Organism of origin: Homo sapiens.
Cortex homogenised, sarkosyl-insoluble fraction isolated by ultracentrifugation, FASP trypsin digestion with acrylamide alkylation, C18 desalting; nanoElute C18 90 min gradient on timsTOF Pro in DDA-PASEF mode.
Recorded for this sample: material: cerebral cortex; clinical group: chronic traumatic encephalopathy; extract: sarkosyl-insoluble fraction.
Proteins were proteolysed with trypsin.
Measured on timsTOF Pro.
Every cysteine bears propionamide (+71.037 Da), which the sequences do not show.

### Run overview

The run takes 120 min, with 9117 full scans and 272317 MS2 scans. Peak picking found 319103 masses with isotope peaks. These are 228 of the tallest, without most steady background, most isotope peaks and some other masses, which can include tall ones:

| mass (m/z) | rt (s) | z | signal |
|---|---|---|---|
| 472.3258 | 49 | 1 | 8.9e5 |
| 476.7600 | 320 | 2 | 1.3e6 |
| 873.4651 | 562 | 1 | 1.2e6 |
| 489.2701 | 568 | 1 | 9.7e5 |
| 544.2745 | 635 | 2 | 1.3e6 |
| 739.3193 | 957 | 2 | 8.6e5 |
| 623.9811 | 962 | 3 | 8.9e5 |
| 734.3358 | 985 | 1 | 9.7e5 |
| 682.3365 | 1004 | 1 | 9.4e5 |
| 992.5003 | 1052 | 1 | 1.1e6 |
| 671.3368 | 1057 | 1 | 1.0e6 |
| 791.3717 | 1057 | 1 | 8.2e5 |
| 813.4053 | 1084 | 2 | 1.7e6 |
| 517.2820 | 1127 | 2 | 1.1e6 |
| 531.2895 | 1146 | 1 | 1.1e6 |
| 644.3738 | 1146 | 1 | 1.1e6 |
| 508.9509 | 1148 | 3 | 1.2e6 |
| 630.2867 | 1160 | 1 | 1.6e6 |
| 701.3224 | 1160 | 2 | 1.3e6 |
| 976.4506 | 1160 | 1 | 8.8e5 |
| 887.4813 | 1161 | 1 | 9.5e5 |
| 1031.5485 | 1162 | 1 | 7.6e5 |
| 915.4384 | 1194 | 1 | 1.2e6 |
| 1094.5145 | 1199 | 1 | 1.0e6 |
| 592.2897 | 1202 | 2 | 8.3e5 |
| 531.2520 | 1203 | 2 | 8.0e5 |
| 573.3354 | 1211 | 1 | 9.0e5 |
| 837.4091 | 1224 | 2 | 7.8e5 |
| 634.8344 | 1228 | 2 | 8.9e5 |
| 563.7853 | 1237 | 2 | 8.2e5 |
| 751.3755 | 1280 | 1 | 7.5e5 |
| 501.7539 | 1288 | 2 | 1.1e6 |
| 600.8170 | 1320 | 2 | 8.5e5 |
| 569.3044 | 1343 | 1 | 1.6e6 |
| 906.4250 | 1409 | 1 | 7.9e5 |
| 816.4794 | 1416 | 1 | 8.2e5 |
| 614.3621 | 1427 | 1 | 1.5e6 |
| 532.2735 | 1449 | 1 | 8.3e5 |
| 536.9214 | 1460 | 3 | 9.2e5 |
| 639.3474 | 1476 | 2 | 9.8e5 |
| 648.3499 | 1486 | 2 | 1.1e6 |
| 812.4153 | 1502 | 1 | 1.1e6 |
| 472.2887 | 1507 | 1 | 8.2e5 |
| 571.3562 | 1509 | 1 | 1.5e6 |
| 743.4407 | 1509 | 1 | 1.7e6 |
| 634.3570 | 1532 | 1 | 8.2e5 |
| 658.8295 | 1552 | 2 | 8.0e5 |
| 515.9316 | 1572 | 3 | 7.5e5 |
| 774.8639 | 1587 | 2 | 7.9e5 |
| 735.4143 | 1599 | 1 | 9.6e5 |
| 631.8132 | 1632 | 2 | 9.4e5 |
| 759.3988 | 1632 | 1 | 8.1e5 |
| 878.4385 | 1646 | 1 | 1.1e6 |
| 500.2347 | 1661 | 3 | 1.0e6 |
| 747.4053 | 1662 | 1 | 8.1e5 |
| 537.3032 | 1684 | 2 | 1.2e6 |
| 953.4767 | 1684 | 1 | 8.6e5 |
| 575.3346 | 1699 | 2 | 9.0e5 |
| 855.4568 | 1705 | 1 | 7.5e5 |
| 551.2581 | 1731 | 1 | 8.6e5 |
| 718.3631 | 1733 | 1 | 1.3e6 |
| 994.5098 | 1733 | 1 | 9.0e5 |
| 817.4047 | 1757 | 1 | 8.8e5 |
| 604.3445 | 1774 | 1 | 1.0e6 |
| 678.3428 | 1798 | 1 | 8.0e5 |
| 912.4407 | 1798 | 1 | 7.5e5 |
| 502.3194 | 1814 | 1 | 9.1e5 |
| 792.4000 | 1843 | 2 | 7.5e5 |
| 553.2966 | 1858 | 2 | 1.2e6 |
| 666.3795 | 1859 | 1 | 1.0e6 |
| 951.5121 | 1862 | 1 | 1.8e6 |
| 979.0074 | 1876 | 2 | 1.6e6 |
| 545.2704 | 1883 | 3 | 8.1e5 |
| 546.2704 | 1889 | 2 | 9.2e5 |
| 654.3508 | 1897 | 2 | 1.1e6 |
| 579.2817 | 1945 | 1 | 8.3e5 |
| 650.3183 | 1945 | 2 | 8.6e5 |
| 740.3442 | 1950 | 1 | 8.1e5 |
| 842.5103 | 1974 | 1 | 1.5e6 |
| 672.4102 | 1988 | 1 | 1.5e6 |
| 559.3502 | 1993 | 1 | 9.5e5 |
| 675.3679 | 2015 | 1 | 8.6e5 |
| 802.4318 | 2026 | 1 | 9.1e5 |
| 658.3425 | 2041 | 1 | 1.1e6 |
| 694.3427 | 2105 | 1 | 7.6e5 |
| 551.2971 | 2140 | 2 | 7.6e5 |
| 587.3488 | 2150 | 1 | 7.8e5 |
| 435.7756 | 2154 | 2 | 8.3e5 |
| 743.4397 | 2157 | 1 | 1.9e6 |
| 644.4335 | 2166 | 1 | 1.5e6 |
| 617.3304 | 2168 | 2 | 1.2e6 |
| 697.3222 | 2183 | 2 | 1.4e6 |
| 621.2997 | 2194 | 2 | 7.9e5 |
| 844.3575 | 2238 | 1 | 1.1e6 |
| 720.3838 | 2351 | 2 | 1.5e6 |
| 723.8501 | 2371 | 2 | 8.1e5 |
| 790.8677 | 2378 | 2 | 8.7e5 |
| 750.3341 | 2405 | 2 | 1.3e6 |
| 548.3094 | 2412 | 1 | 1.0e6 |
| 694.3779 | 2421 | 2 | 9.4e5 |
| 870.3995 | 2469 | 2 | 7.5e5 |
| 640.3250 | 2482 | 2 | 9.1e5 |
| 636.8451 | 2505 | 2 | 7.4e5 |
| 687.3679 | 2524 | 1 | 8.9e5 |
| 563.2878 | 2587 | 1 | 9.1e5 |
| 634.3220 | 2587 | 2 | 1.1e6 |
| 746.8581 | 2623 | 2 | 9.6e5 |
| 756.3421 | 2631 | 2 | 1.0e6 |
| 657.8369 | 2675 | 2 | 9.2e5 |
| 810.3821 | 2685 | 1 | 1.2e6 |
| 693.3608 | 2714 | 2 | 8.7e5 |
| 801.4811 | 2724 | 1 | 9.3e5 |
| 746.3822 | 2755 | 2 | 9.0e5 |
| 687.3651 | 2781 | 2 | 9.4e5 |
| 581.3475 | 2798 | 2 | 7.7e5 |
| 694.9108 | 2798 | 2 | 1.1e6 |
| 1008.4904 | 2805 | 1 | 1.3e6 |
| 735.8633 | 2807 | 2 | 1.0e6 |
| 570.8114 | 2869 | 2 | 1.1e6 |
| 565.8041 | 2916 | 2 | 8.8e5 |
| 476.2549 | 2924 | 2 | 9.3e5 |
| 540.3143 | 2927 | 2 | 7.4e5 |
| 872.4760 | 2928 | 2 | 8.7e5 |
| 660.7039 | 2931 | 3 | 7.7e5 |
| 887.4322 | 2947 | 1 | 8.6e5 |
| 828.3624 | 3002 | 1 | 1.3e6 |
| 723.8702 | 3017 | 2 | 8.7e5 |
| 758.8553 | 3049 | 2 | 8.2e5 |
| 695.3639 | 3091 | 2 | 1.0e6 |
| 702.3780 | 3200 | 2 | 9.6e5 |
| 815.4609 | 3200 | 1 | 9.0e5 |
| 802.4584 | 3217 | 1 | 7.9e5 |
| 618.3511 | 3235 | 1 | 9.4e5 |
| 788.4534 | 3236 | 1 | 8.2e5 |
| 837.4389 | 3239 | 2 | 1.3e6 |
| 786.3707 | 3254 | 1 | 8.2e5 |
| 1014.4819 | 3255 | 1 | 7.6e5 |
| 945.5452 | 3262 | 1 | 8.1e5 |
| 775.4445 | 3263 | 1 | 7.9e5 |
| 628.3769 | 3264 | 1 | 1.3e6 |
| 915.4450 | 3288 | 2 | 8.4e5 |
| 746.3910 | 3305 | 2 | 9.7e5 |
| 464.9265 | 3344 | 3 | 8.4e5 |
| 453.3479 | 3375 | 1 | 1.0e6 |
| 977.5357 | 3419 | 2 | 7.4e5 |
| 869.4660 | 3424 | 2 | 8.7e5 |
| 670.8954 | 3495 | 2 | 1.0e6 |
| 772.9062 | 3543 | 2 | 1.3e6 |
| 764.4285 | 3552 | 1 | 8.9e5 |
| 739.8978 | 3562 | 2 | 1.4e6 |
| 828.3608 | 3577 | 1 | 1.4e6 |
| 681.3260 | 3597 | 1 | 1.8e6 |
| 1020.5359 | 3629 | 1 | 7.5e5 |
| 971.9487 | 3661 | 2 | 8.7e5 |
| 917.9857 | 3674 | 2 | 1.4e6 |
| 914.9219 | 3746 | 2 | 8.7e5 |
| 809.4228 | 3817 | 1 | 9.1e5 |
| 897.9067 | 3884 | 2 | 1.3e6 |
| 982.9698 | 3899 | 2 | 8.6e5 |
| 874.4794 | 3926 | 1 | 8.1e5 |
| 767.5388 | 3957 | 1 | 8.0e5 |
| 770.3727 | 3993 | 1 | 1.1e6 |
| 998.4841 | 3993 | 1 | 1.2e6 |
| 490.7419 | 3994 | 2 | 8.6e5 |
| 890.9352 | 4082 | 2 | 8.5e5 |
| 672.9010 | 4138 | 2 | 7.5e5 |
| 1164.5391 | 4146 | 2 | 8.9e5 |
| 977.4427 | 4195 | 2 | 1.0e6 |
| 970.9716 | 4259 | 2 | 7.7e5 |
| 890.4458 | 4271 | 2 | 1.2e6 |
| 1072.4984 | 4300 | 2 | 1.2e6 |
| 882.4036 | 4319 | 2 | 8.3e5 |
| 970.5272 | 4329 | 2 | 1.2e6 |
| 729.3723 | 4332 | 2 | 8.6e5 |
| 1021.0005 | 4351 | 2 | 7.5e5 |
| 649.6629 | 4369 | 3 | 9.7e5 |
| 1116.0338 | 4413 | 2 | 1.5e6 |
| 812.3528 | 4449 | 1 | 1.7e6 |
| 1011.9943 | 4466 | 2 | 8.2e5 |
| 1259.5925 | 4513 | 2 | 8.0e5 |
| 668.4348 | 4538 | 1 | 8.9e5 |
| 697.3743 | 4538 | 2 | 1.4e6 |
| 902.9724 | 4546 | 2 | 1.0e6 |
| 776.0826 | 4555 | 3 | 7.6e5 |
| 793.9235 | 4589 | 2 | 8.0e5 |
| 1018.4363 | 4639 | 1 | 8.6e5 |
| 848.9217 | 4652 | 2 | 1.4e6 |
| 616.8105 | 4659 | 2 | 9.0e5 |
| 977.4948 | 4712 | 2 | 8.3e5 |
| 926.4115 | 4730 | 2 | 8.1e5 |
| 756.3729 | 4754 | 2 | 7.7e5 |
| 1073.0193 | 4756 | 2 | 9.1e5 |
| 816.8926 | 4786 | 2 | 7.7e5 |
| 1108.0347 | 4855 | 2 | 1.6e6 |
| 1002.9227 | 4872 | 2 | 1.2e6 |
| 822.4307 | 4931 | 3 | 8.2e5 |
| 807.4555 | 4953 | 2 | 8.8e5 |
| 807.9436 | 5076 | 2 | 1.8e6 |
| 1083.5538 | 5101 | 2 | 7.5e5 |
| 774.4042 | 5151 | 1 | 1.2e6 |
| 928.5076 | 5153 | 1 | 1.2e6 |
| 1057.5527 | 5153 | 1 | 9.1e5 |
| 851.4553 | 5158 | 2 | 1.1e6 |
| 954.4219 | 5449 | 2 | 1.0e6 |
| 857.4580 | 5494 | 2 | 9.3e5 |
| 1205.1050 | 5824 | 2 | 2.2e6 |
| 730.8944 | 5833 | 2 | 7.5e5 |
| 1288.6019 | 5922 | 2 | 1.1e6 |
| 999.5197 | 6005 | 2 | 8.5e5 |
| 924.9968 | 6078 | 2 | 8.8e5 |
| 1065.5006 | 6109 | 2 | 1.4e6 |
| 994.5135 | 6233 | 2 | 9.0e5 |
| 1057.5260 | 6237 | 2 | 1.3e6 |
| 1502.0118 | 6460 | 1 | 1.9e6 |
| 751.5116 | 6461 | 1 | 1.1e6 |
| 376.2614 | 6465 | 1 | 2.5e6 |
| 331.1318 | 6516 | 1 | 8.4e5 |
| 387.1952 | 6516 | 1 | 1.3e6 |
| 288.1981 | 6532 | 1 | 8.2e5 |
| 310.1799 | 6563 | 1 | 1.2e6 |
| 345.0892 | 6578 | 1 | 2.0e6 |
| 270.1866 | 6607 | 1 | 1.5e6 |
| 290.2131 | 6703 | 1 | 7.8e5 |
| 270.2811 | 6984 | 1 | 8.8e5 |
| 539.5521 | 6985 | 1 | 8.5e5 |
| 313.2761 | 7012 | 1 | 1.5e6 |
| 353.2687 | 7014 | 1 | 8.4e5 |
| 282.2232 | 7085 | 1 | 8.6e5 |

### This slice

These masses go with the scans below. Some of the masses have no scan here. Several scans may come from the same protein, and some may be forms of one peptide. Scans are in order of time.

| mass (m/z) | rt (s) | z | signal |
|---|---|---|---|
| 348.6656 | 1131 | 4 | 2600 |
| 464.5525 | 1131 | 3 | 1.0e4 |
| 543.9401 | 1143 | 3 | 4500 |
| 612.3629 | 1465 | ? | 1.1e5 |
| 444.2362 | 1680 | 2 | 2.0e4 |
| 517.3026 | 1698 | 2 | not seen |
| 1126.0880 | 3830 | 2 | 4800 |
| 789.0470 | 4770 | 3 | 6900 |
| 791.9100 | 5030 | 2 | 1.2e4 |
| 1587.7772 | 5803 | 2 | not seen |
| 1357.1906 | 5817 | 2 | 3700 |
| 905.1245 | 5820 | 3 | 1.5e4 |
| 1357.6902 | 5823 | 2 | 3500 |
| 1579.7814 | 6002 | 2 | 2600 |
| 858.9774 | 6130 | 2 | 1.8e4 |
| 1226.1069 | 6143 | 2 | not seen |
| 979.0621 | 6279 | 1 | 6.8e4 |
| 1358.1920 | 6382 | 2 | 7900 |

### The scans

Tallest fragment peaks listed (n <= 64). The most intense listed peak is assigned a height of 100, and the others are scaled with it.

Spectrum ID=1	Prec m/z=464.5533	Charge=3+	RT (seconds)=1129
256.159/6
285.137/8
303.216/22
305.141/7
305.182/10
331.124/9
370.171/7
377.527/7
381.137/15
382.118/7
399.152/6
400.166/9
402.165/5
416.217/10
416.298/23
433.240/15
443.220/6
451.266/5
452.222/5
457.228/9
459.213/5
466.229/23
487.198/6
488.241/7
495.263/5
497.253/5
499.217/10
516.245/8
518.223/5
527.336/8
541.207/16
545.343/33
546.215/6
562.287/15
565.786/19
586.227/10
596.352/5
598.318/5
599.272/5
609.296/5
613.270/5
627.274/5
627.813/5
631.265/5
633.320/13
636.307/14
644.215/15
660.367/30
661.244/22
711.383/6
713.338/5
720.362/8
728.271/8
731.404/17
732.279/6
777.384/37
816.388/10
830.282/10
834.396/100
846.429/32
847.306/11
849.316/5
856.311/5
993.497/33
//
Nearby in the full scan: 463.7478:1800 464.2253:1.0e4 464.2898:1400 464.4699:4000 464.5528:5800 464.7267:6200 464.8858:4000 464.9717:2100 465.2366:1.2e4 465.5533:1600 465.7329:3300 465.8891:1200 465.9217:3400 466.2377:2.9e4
Ion assignments: 303.216 y2, 331.124 b5^2, 377.527 y9^3, 381.137 b3-H2O, 399.152 b3, 416.298 y3, 487.198 int SHFD, 488.241 y8-H2O^2, 497.253 y8^2, 518.223 a4, 527.336 y4-H2O, 545.343 y4, 546.215 b4, 565.786 y9^2, 609.296 y10^2, 660.367 y5, 661.244 b5, 731.404 y6, 732.279 b6, 846.429 y7, 847.306 b7, 993.497 y8
Likeliest peptide: CSHFDADEIKR
Confidence: very strong, 99%
Next best: none
Protein: Calcineurin subunit B type 1 (PPP3R1, P63098)

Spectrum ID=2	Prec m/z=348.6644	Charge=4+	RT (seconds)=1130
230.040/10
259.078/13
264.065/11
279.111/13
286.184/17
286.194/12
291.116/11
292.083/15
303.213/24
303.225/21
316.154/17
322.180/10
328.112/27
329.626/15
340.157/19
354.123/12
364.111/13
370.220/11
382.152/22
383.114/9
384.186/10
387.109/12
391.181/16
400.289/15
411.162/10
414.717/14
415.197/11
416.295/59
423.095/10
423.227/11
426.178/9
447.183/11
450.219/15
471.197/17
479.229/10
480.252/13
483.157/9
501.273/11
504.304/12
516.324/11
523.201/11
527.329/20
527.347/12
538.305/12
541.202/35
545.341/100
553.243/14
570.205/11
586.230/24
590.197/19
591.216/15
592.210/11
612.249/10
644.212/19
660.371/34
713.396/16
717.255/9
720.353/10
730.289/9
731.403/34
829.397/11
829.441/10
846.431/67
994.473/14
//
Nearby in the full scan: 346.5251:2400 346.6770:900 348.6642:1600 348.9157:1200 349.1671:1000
Same neutral mass as scan 1, at another charge and at about the same time. Shared peaks include that scan's y2, y3, y4, y5, y6 and y7.
Ion assignments: 286.184 y2-NH3, 303.213 y2, 414.717 y7-H2O^2, 416.295 y3, 471.197 int HFDA, 527.329 y4-H2O, 545.341 y4, 660.371 y5, 713.396 y6-H2O, 731.403 y6, 829.397 y7-NH3, 846.431 y7
Likeliest peptide: CSHFDADEIKR
Confidence: very strong, 99%
Next best: none
Protein: Calcineurin subunit B type 1 (PPP3R1, P63098)

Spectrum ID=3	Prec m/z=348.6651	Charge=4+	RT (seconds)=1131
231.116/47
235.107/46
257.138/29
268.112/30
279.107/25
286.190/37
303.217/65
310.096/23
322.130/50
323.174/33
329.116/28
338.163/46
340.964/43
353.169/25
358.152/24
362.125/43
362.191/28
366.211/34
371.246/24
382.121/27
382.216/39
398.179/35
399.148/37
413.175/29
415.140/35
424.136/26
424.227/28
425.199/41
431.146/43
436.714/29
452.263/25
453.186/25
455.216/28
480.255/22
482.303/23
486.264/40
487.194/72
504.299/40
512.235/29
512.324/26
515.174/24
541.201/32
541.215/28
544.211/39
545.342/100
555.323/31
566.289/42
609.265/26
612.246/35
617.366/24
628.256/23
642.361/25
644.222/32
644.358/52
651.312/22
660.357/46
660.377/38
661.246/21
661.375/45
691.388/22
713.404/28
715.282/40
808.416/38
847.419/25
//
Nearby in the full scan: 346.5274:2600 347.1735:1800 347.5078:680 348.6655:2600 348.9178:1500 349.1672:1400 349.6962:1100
The same precursor as scan 2 and at about the same time. Recurring here: scan 2's y2, y4 and y5.
Ion assignments: 286.190 y2-NH3, 303.217 y2, 366.211 y6^2, 399.148 b3, 545.342 y4, 609.265 b10^2, 642.361 y5-H2O, 660.377 y5, 661.246 b5, 713.404 y6-H2O
Likeliest peptide: CSHFDADEIKR
Confidence: very strong, 99%
Next best: none
Protein: Calcineurin subunit B type 1 (PPP3R1, P63098)

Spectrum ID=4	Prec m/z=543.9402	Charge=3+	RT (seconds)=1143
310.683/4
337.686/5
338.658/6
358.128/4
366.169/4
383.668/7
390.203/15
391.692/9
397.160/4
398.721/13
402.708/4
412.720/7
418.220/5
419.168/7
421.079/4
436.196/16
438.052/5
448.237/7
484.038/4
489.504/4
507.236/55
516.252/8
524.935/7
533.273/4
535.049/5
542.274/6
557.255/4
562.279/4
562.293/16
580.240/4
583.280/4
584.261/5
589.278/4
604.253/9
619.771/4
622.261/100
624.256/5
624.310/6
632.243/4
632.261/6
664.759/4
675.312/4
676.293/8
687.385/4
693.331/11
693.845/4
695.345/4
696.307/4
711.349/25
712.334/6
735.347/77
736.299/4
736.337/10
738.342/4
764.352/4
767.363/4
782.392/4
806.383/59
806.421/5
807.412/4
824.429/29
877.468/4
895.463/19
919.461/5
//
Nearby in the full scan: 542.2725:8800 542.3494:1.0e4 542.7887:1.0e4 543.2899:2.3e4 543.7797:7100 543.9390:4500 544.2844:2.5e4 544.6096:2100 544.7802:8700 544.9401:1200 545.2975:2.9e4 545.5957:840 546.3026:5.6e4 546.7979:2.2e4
Ion assignments: 412.720 b7^2, 419.168 y3-NH3, 436.196 y3, 448.237 b8^2, 507.236 y4, 562.293 b10^2, 604.253 y5-H2O, 622.261 y5, 624.310 b5, 693.331 b6-H2O, 711.349 b6, 735.347 y6, 806.383 y7, 806.421 b7-H2O, 807.412 b7-NH3, 824.429 b7, 877.468 b8-H2O, 895.463 b8, 919.461 y8
Likeliest peptide: KHETQSLALDACSR
Confidence: very strong, 99%
Next best: none
Protein: Transforming acidic coiled-coil-containing protein 1 (TACC1, O75410)

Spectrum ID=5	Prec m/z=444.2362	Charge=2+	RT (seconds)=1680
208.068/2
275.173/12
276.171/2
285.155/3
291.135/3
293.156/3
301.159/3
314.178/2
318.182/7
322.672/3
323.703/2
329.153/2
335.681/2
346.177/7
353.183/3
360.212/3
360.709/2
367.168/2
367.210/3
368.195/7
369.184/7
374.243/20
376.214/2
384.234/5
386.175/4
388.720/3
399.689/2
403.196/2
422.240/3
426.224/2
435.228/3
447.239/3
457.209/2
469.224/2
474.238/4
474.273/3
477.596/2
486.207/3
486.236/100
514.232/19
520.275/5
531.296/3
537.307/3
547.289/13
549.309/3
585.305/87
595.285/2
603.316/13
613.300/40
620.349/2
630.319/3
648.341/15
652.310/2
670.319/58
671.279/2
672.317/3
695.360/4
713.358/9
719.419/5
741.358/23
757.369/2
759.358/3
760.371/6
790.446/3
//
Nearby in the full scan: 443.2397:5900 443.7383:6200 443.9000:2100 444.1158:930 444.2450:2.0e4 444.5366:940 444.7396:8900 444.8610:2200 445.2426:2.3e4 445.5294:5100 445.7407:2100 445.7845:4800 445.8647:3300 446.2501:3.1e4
Ion assignments: nothing assigned
Likeliest peptide: none found

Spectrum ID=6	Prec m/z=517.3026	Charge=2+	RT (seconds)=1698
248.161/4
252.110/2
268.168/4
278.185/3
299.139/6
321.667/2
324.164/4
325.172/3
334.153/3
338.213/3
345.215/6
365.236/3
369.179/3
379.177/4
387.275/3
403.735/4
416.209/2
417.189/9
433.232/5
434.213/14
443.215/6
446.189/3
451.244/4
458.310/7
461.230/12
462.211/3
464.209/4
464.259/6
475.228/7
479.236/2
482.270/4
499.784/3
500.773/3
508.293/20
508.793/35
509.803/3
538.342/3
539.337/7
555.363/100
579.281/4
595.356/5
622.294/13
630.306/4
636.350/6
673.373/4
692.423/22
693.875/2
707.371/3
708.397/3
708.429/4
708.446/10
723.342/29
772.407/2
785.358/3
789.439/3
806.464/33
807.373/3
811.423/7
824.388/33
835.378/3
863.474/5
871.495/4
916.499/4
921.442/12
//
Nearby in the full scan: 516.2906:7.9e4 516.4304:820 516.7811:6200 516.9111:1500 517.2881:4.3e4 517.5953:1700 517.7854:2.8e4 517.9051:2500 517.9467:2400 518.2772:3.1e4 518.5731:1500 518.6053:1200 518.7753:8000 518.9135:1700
Ion assignments: 252.110 int NH, 268.168 int PAV, 278.185 y5^2, 324.164 b6^2, 387.275 y3, 403.735 y7^2, 451.244 a4, 458.310 y4, 461.230 b4-H2O, 462.211 b4-NH3, 479.236 b4, 508.293 parent-H2O^2, 508.793 parent-NH3^2, 538.342 y5-NH3, 555.363 y5, 630.306 b6-NH3, 692.423 y6, 789.439 y7-NH3, 806.464 y7
Likeliest peptide: QVNHPAVLR
Confidence: very strong, 99%
Next best: none
Protein: Deoxyribose-phosphate aldolase (DERA, Q9Y315)

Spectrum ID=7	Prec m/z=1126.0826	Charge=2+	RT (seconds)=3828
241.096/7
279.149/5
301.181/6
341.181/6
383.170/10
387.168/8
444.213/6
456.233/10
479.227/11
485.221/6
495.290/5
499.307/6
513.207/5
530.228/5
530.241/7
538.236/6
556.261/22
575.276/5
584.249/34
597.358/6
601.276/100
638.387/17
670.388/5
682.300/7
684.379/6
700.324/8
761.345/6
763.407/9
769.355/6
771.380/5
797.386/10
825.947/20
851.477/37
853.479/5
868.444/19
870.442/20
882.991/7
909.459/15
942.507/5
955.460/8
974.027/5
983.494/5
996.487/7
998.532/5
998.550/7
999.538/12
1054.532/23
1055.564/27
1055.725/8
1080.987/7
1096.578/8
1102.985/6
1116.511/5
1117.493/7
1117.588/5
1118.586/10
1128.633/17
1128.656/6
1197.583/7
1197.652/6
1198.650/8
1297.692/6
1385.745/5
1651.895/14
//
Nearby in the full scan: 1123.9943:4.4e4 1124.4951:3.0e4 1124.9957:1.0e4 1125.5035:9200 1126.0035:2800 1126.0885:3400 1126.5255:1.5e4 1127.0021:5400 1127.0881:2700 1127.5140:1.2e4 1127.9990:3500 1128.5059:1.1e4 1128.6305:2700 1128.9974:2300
Ion assignments: 584.249 b6-NH3, 601.276 b6, 797.386 b8, 825.947 y17^2, 851.477 y8, 868.444 b9, 955.460 b10, 996.487 b21^2, 998.550 y9, 1054.532 b11, 1055.564 y10, 1117.588 parent-NH3^2, 1197.652 y12, 1198.650 y12+i
Likeliest peptide: AAGCNIPVASVAAGFPAGQTHLK
Confidence: strong, 90%
Next best: none
Protein: Deoxyribose-phosphate aldolase (DERA, Q9Y315)

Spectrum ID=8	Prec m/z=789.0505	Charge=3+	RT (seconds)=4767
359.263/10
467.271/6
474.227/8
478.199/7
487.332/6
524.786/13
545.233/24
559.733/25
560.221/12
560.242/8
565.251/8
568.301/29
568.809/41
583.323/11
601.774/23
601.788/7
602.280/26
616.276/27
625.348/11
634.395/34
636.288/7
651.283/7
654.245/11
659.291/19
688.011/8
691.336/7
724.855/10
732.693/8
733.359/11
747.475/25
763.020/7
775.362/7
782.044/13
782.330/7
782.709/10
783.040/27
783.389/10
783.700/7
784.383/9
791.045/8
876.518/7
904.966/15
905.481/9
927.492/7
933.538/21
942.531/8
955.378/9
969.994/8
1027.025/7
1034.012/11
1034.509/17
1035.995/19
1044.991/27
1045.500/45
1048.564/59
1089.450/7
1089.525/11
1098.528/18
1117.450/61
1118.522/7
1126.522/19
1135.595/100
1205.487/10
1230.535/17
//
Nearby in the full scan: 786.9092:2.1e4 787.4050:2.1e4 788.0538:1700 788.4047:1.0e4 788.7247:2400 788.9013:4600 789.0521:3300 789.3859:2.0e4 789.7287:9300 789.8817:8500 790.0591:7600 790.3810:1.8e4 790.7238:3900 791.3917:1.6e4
Ion assignments: 359.263 y3, 467.271 y8^2, 524.786 y9^2, 568.301 y10^2, 634.395 y5, 654.245 b5, 659.291 b11^2, 747.475 y6, 782.330 b6, 783.040 parent-H2O^3, 783.389 y14-H2O^2, 876.518 y7, 933.538 y8, 1035.995 y18-H2O^2, 1044.991 y18^2, 1045.500 y18^2+i, 1048.564 y9, 1089.450 a9, 1117.450 b9, 1126.522 y19^2, 1135.595 y10, 1230.535 b10
Likeliest peptide: IYDM[+15.9949]DKDGYISN[+0.9840]GELFQVLK
Confidence: very strong, 99%
Next best: none
Protein: Calcineurin subunit B type 1 (PPP3R1, P63098) (or a close relative)

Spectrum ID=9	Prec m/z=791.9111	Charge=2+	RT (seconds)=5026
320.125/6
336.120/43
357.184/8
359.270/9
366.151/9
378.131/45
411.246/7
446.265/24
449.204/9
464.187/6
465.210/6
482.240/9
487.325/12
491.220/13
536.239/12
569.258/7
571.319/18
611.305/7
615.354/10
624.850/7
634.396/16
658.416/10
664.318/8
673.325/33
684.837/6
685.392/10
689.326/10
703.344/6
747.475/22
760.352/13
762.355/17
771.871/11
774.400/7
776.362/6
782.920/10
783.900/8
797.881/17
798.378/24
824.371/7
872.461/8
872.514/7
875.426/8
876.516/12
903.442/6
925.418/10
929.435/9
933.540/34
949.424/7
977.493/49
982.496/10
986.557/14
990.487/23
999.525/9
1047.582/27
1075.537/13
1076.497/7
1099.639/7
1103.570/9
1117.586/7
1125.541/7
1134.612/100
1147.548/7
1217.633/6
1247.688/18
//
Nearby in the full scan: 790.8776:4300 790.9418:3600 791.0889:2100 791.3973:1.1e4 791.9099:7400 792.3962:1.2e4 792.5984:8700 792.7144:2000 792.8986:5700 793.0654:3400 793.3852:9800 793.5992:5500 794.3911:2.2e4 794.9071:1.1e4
Against scan 8, the neutral mass is about 782.32 Da lighter. Shared peaks include that scan's y3, y5, y6, y7 and y8.
Ion assignments: 336.120 b3, 359.270 y3, 449.204 b4, 487.325 y4, 536.239 b5, 615.354 y11-H2O^2, 634.396 y5, 747.475 y6, 876.516 y7, 933.540 y8, 949.424 b9, 1047.582 y9, 1117.586 y10-NH3, 1134.612 y10, 1247.688 y11
Likeliest peptide: DGYISNGELFQVLK
Confidence: very strong, 99%
Next best: none
Protein: Calcineurin subunit B type 1 (PPP3R1, P63098) (or a close relative)

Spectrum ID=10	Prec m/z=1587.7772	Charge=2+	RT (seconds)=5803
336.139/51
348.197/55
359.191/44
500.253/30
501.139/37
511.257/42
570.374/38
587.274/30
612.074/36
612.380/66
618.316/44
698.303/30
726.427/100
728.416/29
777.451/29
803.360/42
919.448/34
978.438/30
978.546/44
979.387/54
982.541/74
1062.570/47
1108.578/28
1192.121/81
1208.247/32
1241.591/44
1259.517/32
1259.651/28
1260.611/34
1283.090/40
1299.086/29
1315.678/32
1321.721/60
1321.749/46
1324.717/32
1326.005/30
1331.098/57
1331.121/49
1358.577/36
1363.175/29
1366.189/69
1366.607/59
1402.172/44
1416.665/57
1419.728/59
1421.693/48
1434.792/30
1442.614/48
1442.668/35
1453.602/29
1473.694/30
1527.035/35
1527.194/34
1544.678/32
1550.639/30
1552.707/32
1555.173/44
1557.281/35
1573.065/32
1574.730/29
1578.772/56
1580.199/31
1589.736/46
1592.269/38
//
Ion assignments: 612.380 y5, 698.303 b7-NH3, 726.427 y6, 982.541 y8, 1321.721 y11, 1434.792 y12, 1578.772 parent-H2O^2, 1589.736 b15-CH4SO
Likeliest peptide: LDLDNSGSLSVEEFM[+15.9949]SLPELQQNPLVQR
Confidence: weak, 60%
Next best: none
Protein: Calcineurin subunit B type 1 (PPP3R1, P63098), if the peptide is right

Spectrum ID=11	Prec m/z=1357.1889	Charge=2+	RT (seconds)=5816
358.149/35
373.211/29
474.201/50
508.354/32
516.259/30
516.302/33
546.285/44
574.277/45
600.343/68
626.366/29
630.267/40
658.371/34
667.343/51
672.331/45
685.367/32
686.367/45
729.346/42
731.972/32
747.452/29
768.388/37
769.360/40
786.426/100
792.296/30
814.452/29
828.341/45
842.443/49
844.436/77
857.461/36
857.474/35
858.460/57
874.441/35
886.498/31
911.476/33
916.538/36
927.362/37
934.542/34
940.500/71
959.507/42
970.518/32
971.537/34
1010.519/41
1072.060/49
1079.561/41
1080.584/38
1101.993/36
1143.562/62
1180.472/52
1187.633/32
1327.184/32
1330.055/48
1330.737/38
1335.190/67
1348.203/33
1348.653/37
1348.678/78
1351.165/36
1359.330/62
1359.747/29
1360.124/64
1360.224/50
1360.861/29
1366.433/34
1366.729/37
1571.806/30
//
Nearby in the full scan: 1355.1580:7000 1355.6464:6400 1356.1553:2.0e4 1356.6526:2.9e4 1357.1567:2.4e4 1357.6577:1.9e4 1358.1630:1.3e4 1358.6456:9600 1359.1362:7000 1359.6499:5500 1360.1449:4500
Ion assignments: 474.201 b4, 600.343 y5, 786.426 y6, 814.452 a8, 842.443 b8, 857.461 y7, 1143.562 b11, 1348.678 parent-NH3^2
Likeliest peptide: LGCEVLGVSVDSQFTHLAWINTPR
Confidence: strong, 90%
Next best: none
Protein: Peroxiredoxin-2 (PRDX2, P32119)

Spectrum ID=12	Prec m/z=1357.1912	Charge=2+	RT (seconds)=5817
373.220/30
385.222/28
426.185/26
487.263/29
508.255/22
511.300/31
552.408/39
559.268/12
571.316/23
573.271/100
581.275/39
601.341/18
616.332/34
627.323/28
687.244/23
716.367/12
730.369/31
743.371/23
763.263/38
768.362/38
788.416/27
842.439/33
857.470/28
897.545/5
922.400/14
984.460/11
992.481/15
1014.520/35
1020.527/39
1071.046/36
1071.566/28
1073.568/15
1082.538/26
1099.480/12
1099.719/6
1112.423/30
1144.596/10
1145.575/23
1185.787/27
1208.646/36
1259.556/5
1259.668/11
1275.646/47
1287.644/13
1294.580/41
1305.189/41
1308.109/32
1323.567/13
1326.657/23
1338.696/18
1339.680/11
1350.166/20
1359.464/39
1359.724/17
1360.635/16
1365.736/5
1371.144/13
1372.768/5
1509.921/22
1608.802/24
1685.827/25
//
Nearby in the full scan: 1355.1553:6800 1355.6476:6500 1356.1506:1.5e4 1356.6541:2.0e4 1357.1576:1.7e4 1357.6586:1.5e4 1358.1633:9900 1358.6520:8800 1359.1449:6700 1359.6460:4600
Ion assignments: 373.220 y3, 487.263 y4, 573.271 b5, 743.371 b7, 842.439 b8, 857.470 y7, 1014.520 y18^2, 1071.046 y19^2, 1208.646 y10, 1338.696 y11-NH3, 1685.827 y14
Likeliest peptide: LGCEVLGVSVDSQFTHLAWINTPR
Confidence: strong, 90%
Next best: none
Protein: Peroxiredoxin-2 (PRDX2, P32119)

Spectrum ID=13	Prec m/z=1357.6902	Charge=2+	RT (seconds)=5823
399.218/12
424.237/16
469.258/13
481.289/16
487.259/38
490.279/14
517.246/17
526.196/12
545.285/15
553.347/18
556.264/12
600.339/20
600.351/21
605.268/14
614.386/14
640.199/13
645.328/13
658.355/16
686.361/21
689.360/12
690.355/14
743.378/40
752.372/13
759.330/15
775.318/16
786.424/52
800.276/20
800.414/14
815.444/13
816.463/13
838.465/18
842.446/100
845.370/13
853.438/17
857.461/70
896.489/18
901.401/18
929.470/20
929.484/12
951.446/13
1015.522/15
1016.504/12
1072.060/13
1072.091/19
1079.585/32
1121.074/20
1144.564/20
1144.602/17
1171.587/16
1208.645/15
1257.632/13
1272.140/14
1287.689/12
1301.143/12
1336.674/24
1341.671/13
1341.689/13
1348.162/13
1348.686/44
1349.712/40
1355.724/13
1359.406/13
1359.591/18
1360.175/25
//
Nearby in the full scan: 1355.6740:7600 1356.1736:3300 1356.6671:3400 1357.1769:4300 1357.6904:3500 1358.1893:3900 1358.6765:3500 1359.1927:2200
Against scan 12, this peptide measures about 1.00 Da heavier. The peaks in common include that scan's b7, b8, y4, y7 and y10.
Ion assignments: 469.258 y4-H2O, 487.259 y4, 600.351 y5, 686.361 b6, 743.378 b7, 786.424 y6, 842.446 b8, 857.461 y7, 929.470 b9, 1121.074 y20^2, 1171.587 b21^2, 1208.645 y10, 1301.143 y23^2, 1348.686 parent-H2O^2, 1355.724 y11
Likeliest peptide: LGCEVLGVSVDSQ[+0.9840]FTHLAWINTPR
Confidence: weak, 55%
Next best: LGCEVLGVSVDSQFTHLAWINTPR picked at isotope +1 [very weak, 25%]
Protein: Peroxiredoxin-2 (PRDX2, P32119), if the peptide is right

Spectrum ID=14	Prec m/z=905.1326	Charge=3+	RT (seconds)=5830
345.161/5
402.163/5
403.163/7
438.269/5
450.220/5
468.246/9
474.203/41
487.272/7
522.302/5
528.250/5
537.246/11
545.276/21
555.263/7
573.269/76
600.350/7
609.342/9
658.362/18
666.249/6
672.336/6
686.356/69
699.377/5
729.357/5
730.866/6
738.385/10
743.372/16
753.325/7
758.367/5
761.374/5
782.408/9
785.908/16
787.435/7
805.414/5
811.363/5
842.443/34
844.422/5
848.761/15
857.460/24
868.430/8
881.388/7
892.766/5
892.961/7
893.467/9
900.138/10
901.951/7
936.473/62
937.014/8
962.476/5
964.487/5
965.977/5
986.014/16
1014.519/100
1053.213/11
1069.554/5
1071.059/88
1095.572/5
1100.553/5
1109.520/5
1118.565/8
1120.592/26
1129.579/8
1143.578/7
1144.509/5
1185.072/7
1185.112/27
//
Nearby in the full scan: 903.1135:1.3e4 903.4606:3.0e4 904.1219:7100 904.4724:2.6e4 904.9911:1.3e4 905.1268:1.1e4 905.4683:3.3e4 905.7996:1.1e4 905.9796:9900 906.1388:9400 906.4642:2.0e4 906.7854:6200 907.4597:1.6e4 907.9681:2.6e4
The same neutral mass as scan 12, at another charge and at about the same time. Recurring here: scan 12's b5, b7, b8, y7, y18^2 and y19^2.
Ion assignments: 345.161 b3, 403.163 int CEV, 474.203 b4, 545.276 a5, 555.263 b5-H2O, 573.269 b5, 600.350 y5, 658.362 a6, 686.356 b6, 743.372 b7, 785.908 y13^2, 842.443 b8, 857.460 y7, 892.961 y15^2, 893.467 y15^2+i, 936.473 y16^2, 964.487 b18^2, 986.014 y17^2, 1014.519 y18^2, 1071.059 y19^2, 1120.592 y20^2, 1143.578 b11, 1185.112 y21^2
Likeliest peptide: LGCEVLGVSVDSQFTHLAWINTPR
Confidence: strong, 90%
Next best: none
Protein: Peroxiredoxin-2 (PRDX2, P32119)

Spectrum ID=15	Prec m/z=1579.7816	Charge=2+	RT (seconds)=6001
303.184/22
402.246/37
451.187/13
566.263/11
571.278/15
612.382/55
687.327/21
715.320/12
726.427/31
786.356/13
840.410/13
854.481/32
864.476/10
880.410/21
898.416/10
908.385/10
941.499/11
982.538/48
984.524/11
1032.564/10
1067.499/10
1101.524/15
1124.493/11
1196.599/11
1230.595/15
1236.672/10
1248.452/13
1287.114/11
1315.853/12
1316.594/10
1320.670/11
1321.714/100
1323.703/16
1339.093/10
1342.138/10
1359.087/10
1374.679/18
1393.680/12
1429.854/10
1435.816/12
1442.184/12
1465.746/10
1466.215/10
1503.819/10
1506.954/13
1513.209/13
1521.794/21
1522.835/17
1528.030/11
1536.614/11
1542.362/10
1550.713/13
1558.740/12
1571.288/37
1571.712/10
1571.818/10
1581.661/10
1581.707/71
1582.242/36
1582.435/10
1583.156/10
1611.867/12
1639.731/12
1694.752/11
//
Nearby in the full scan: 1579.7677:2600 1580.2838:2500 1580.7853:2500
Ion assignments: 402.246 y3, 571.278 b5, 612.382 y5, 687.327 a7, 715.320 b7, 726.427 y6, 854.481 y7, 898.416 b9-NH3, 982.538 y8, 1101.524 b11, 1230.595 b12, 1321.714 y11, 1465.746 y26^2, 1503.819 y13-H2O, 1571.288 parent-NH3^2
Likeliest peptide: LDLDNSGSLSVEEFMSLPELQQNPLVQR
Confidence: strong, 90%
Next best: none
Protein: Calcineurin subunit B type 1 (PPP3R1, P63098)

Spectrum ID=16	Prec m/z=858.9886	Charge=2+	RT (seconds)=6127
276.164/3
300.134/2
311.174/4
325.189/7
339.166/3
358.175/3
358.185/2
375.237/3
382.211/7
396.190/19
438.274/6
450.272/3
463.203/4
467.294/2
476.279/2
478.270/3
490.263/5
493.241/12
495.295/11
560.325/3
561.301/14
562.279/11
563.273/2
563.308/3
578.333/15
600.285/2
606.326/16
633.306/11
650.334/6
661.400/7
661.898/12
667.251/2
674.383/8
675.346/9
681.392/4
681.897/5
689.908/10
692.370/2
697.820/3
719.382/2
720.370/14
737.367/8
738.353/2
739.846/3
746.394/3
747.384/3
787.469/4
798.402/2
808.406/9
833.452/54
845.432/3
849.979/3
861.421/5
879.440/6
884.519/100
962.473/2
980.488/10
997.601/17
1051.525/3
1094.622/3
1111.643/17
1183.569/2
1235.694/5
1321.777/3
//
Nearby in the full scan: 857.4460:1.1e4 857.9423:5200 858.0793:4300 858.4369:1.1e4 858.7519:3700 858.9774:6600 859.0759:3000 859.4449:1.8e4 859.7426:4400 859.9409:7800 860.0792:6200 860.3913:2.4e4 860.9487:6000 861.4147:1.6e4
Ion assignments: 276.164 y2, 311.174 a4, 325.189 int PLN, 339.166 b4, 375.237 y3, 382.211 int GPLN, 396.190 b5, 438.274 int PLNI, 490.263 y4, 493.241 b6, 561.301 y5, 578.333 a7, 606.326 b7, 661.400 y12^2, 674.383 y6, 681.392 y13-NH3^2, 681.897 y13-NH3^2+i, 689.908 y13^2, 692.370 a8, 720.370 b8, 787.469 y7, 833.452 b9, 849.979 parent-H2O^2, 884.519 y8, 997.601 y9, 1094.622 y10-NH3, 1111.643 y10, 1321.777 y12
Likeliest peptide: [-18.0106]-EGGLGPLNIPLLADVTR
Confidence: moderate, 75%
Next best: none
Protein: Peroxiredoxin-2 (PRDX2, P32119), if the peptide is right

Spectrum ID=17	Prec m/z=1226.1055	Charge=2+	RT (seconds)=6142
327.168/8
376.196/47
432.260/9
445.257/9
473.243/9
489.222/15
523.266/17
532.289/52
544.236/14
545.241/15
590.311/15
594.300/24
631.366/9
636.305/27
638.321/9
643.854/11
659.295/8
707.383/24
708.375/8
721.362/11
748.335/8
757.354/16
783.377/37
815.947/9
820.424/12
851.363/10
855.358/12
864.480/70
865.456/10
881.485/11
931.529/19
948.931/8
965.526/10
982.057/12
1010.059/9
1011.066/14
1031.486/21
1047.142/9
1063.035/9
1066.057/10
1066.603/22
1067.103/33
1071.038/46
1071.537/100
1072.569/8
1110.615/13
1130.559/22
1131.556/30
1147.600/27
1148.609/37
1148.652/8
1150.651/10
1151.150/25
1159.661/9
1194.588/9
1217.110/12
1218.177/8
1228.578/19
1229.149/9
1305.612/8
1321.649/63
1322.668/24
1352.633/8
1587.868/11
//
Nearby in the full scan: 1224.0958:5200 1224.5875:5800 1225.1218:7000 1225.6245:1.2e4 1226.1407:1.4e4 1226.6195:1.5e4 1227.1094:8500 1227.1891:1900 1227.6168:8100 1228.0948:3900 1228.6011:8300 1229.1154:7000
Ion assignments: 376.196 y3, 473.243 int PLDF, 523.266 y4, 594.300 y5, 636.305 b5, 707.383 y6, 783.377 b6, 1031.486 b8, 1071.038 y18^2, 1071.537 y18^2+i, 1130.559 b9, 1131.556 b9+i, 1147.600 y10, 1148.609 y10+i, 1217.110 parent-H2O^2, 1321.649 y11
Likeliest peptide: FYPLDFTFVCPTEIIAFSNR
Confidence: very strong, 99%
Next best: none
Protein: Peroxiredoxin-2 (PRDX2, P32119)

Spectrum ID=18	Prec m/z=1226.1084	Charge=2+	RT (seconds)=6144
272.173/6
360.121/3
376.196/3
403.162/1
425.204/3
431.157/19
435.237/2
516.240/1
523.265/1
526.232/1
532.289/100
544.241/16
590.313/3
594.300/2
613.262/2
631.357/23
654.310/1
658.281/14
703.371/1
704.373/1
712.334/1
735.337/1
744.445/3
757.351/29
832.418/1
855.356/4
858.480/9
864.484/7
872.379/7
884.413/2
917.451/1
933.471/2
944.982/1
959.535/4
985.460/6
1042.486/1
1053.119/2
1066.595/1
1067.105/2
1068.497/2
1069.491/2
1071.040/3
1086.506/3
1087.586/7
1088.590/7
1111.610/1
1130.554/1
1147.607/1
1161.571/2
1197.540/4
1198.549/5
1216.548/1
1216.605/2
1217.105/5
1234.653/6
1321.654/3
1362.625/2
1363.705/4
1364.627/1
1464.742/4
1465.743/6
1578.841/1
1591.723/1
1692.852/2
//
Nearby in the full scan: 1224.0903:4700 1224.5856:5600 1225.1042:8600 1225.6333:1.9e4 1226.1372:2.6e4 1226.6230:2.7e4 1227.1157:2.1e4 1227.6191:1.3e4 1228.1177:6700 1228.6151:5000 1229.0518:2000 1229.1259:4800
Same precursor as scan 17 and at about the same time. The peaks in common include scan 17's b9, y3, y4, y5, y10, y11 and y18^2.
Ion assignments: 376.196 y3, 523.265 y4, 594.300 y5, 884.413 b7, 1071.040 y18^2, 1130.554 b9, 1147.607 y10, 1217.105 parent-H2O^2, 1321.654 y11
Likeliest peptide: FYPLDFTFVCPTEIIAFSNR
Confidence: strong, 85%
Next best: none
Protein: Peroxiredoxin-2 (PRDX2, P32119)

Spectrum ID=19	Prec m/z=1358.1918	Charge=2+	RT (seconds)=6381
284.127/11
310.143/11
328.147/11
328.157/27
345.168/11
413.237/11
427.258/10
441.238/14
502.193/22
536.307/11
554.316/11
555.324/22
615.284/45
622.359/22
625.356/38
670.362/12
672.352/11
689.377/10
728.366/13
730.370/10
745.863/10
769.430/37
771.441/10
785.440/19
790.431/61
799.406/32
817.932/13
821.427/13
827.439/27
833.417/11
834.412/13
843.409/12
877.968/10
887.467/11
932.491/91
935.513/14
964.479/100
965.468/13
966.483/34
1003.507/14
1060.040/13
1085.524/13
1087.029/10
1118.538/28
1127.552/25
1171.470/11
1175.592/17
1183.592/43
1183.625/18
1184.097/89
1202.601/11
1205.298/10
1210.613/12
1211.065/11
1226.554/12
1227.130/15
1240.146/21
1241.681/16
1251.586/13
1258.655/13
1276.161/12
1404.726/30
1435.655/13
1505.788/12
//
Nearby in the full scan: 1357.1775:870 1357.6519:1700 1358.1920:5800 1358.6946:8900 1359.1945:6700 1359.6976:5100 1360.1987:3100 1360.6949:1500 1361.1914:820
Ion assignments: 427.258 int EIIA, 502.193 int CPTE, 554.316 int PTEII, 622.359 b5, 625.356 int PTEIIA, 769.430 b6, 790.431 y7, 932.491 b7, 964.479 y8, 1210.613 y10, 1404.726 b11, 1505.788 b12
Likeliest peptide: YVVLFFYPLDFTFVCPTEIIAF
Confidence: strong, 90%
Next best: none
Protein: Peroxiredoxin-2 (PRDX2, P32119)

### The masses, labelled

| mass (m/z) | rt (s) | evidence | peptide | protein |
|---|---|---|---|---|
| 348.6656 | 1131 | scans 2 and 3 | CSHFDADEIKR | PPP3R1 |
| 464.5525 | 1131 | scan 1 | CSHFDADEIKR | PPP3R1 |
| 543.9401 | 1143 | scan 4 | KHETQSLALDACSR | TACC1 |
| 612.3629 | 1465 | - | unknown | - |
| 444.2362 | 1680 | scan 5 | unknown | - |
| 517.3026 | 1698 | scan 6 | QVNHPAVLR | DERA |
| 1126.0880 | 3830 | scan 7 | AAGCNIPVASVAAGFPAGQTHLK | DERA |
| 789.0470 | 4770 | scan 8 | IYDM[+15.9949]DKDGYISN[+0.9840]GELFQVLK | PPP3R1 (or a close relative) |
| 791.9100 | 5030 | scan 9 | DGYISNGELFQVLK | PPP3R1 (or a close relative) |
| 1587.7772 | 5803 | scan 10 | LDLDNSGSLSVEEFM[+15.9949]SLPELQQNPLVQR (uncertain) | PPP3R1, if the peptide is right |
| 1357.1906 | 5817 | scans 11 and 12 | LGCEVLGVSVDSQFTHLAWINTPR | PRDX2 |
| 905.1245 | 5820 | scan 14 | LGCEVLGVSVDSQFTHLAWINTPR | PRDX2 |
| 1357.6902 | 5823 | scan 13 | LGCEVLGVSVDSQ[+0.9840]FTHLAWINTPR (uncertain) | PRDX2, if the peptide is right |
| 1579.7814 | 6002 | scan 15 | LDLDNSGSLSVEEFMSLPELQQNPLVQR | PPP3R1 |
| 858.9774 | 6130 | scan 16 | [-18.0106]-EGGLGPLNIPLLADVTR (uncertain) | PRDX2, if the peptide is right |
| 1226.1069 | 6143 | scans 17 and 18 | FYPLDFTFVCPTEIIAFSNR | PRDX2 |
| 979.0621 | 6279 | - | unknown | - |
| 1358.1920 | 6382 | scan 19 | YVVLFFYPLDFTFVCPTEIIAF | PRDX2 |

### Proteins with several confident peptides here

- Scans 1, 2, 3, 8, 9 and 15: 4 peptides of Calcineurin subunit B type 1 (PPP3R1, P63098). These scans cover residues 12-22, 30-57 and 98-117 of its 170 residues. 2 of the peptides could also come from a close relative. Scan 10 may belong here too.
- Scans 6 and 7: 2 peptides of Deoxyribose-phosphate aldolase (DERA, Q9Y315). These scans cover residues 19-27 and 115-137 of its 318 residues.
- Scans 11, 12, 14, 17, 18 and 19: 3 peptides of Peroxiredoxin-2 (PRDX2, P32119). These scans cover residues 37-61 and 68-91 of its 198 residues. Scans 13 and 16 may belong here too.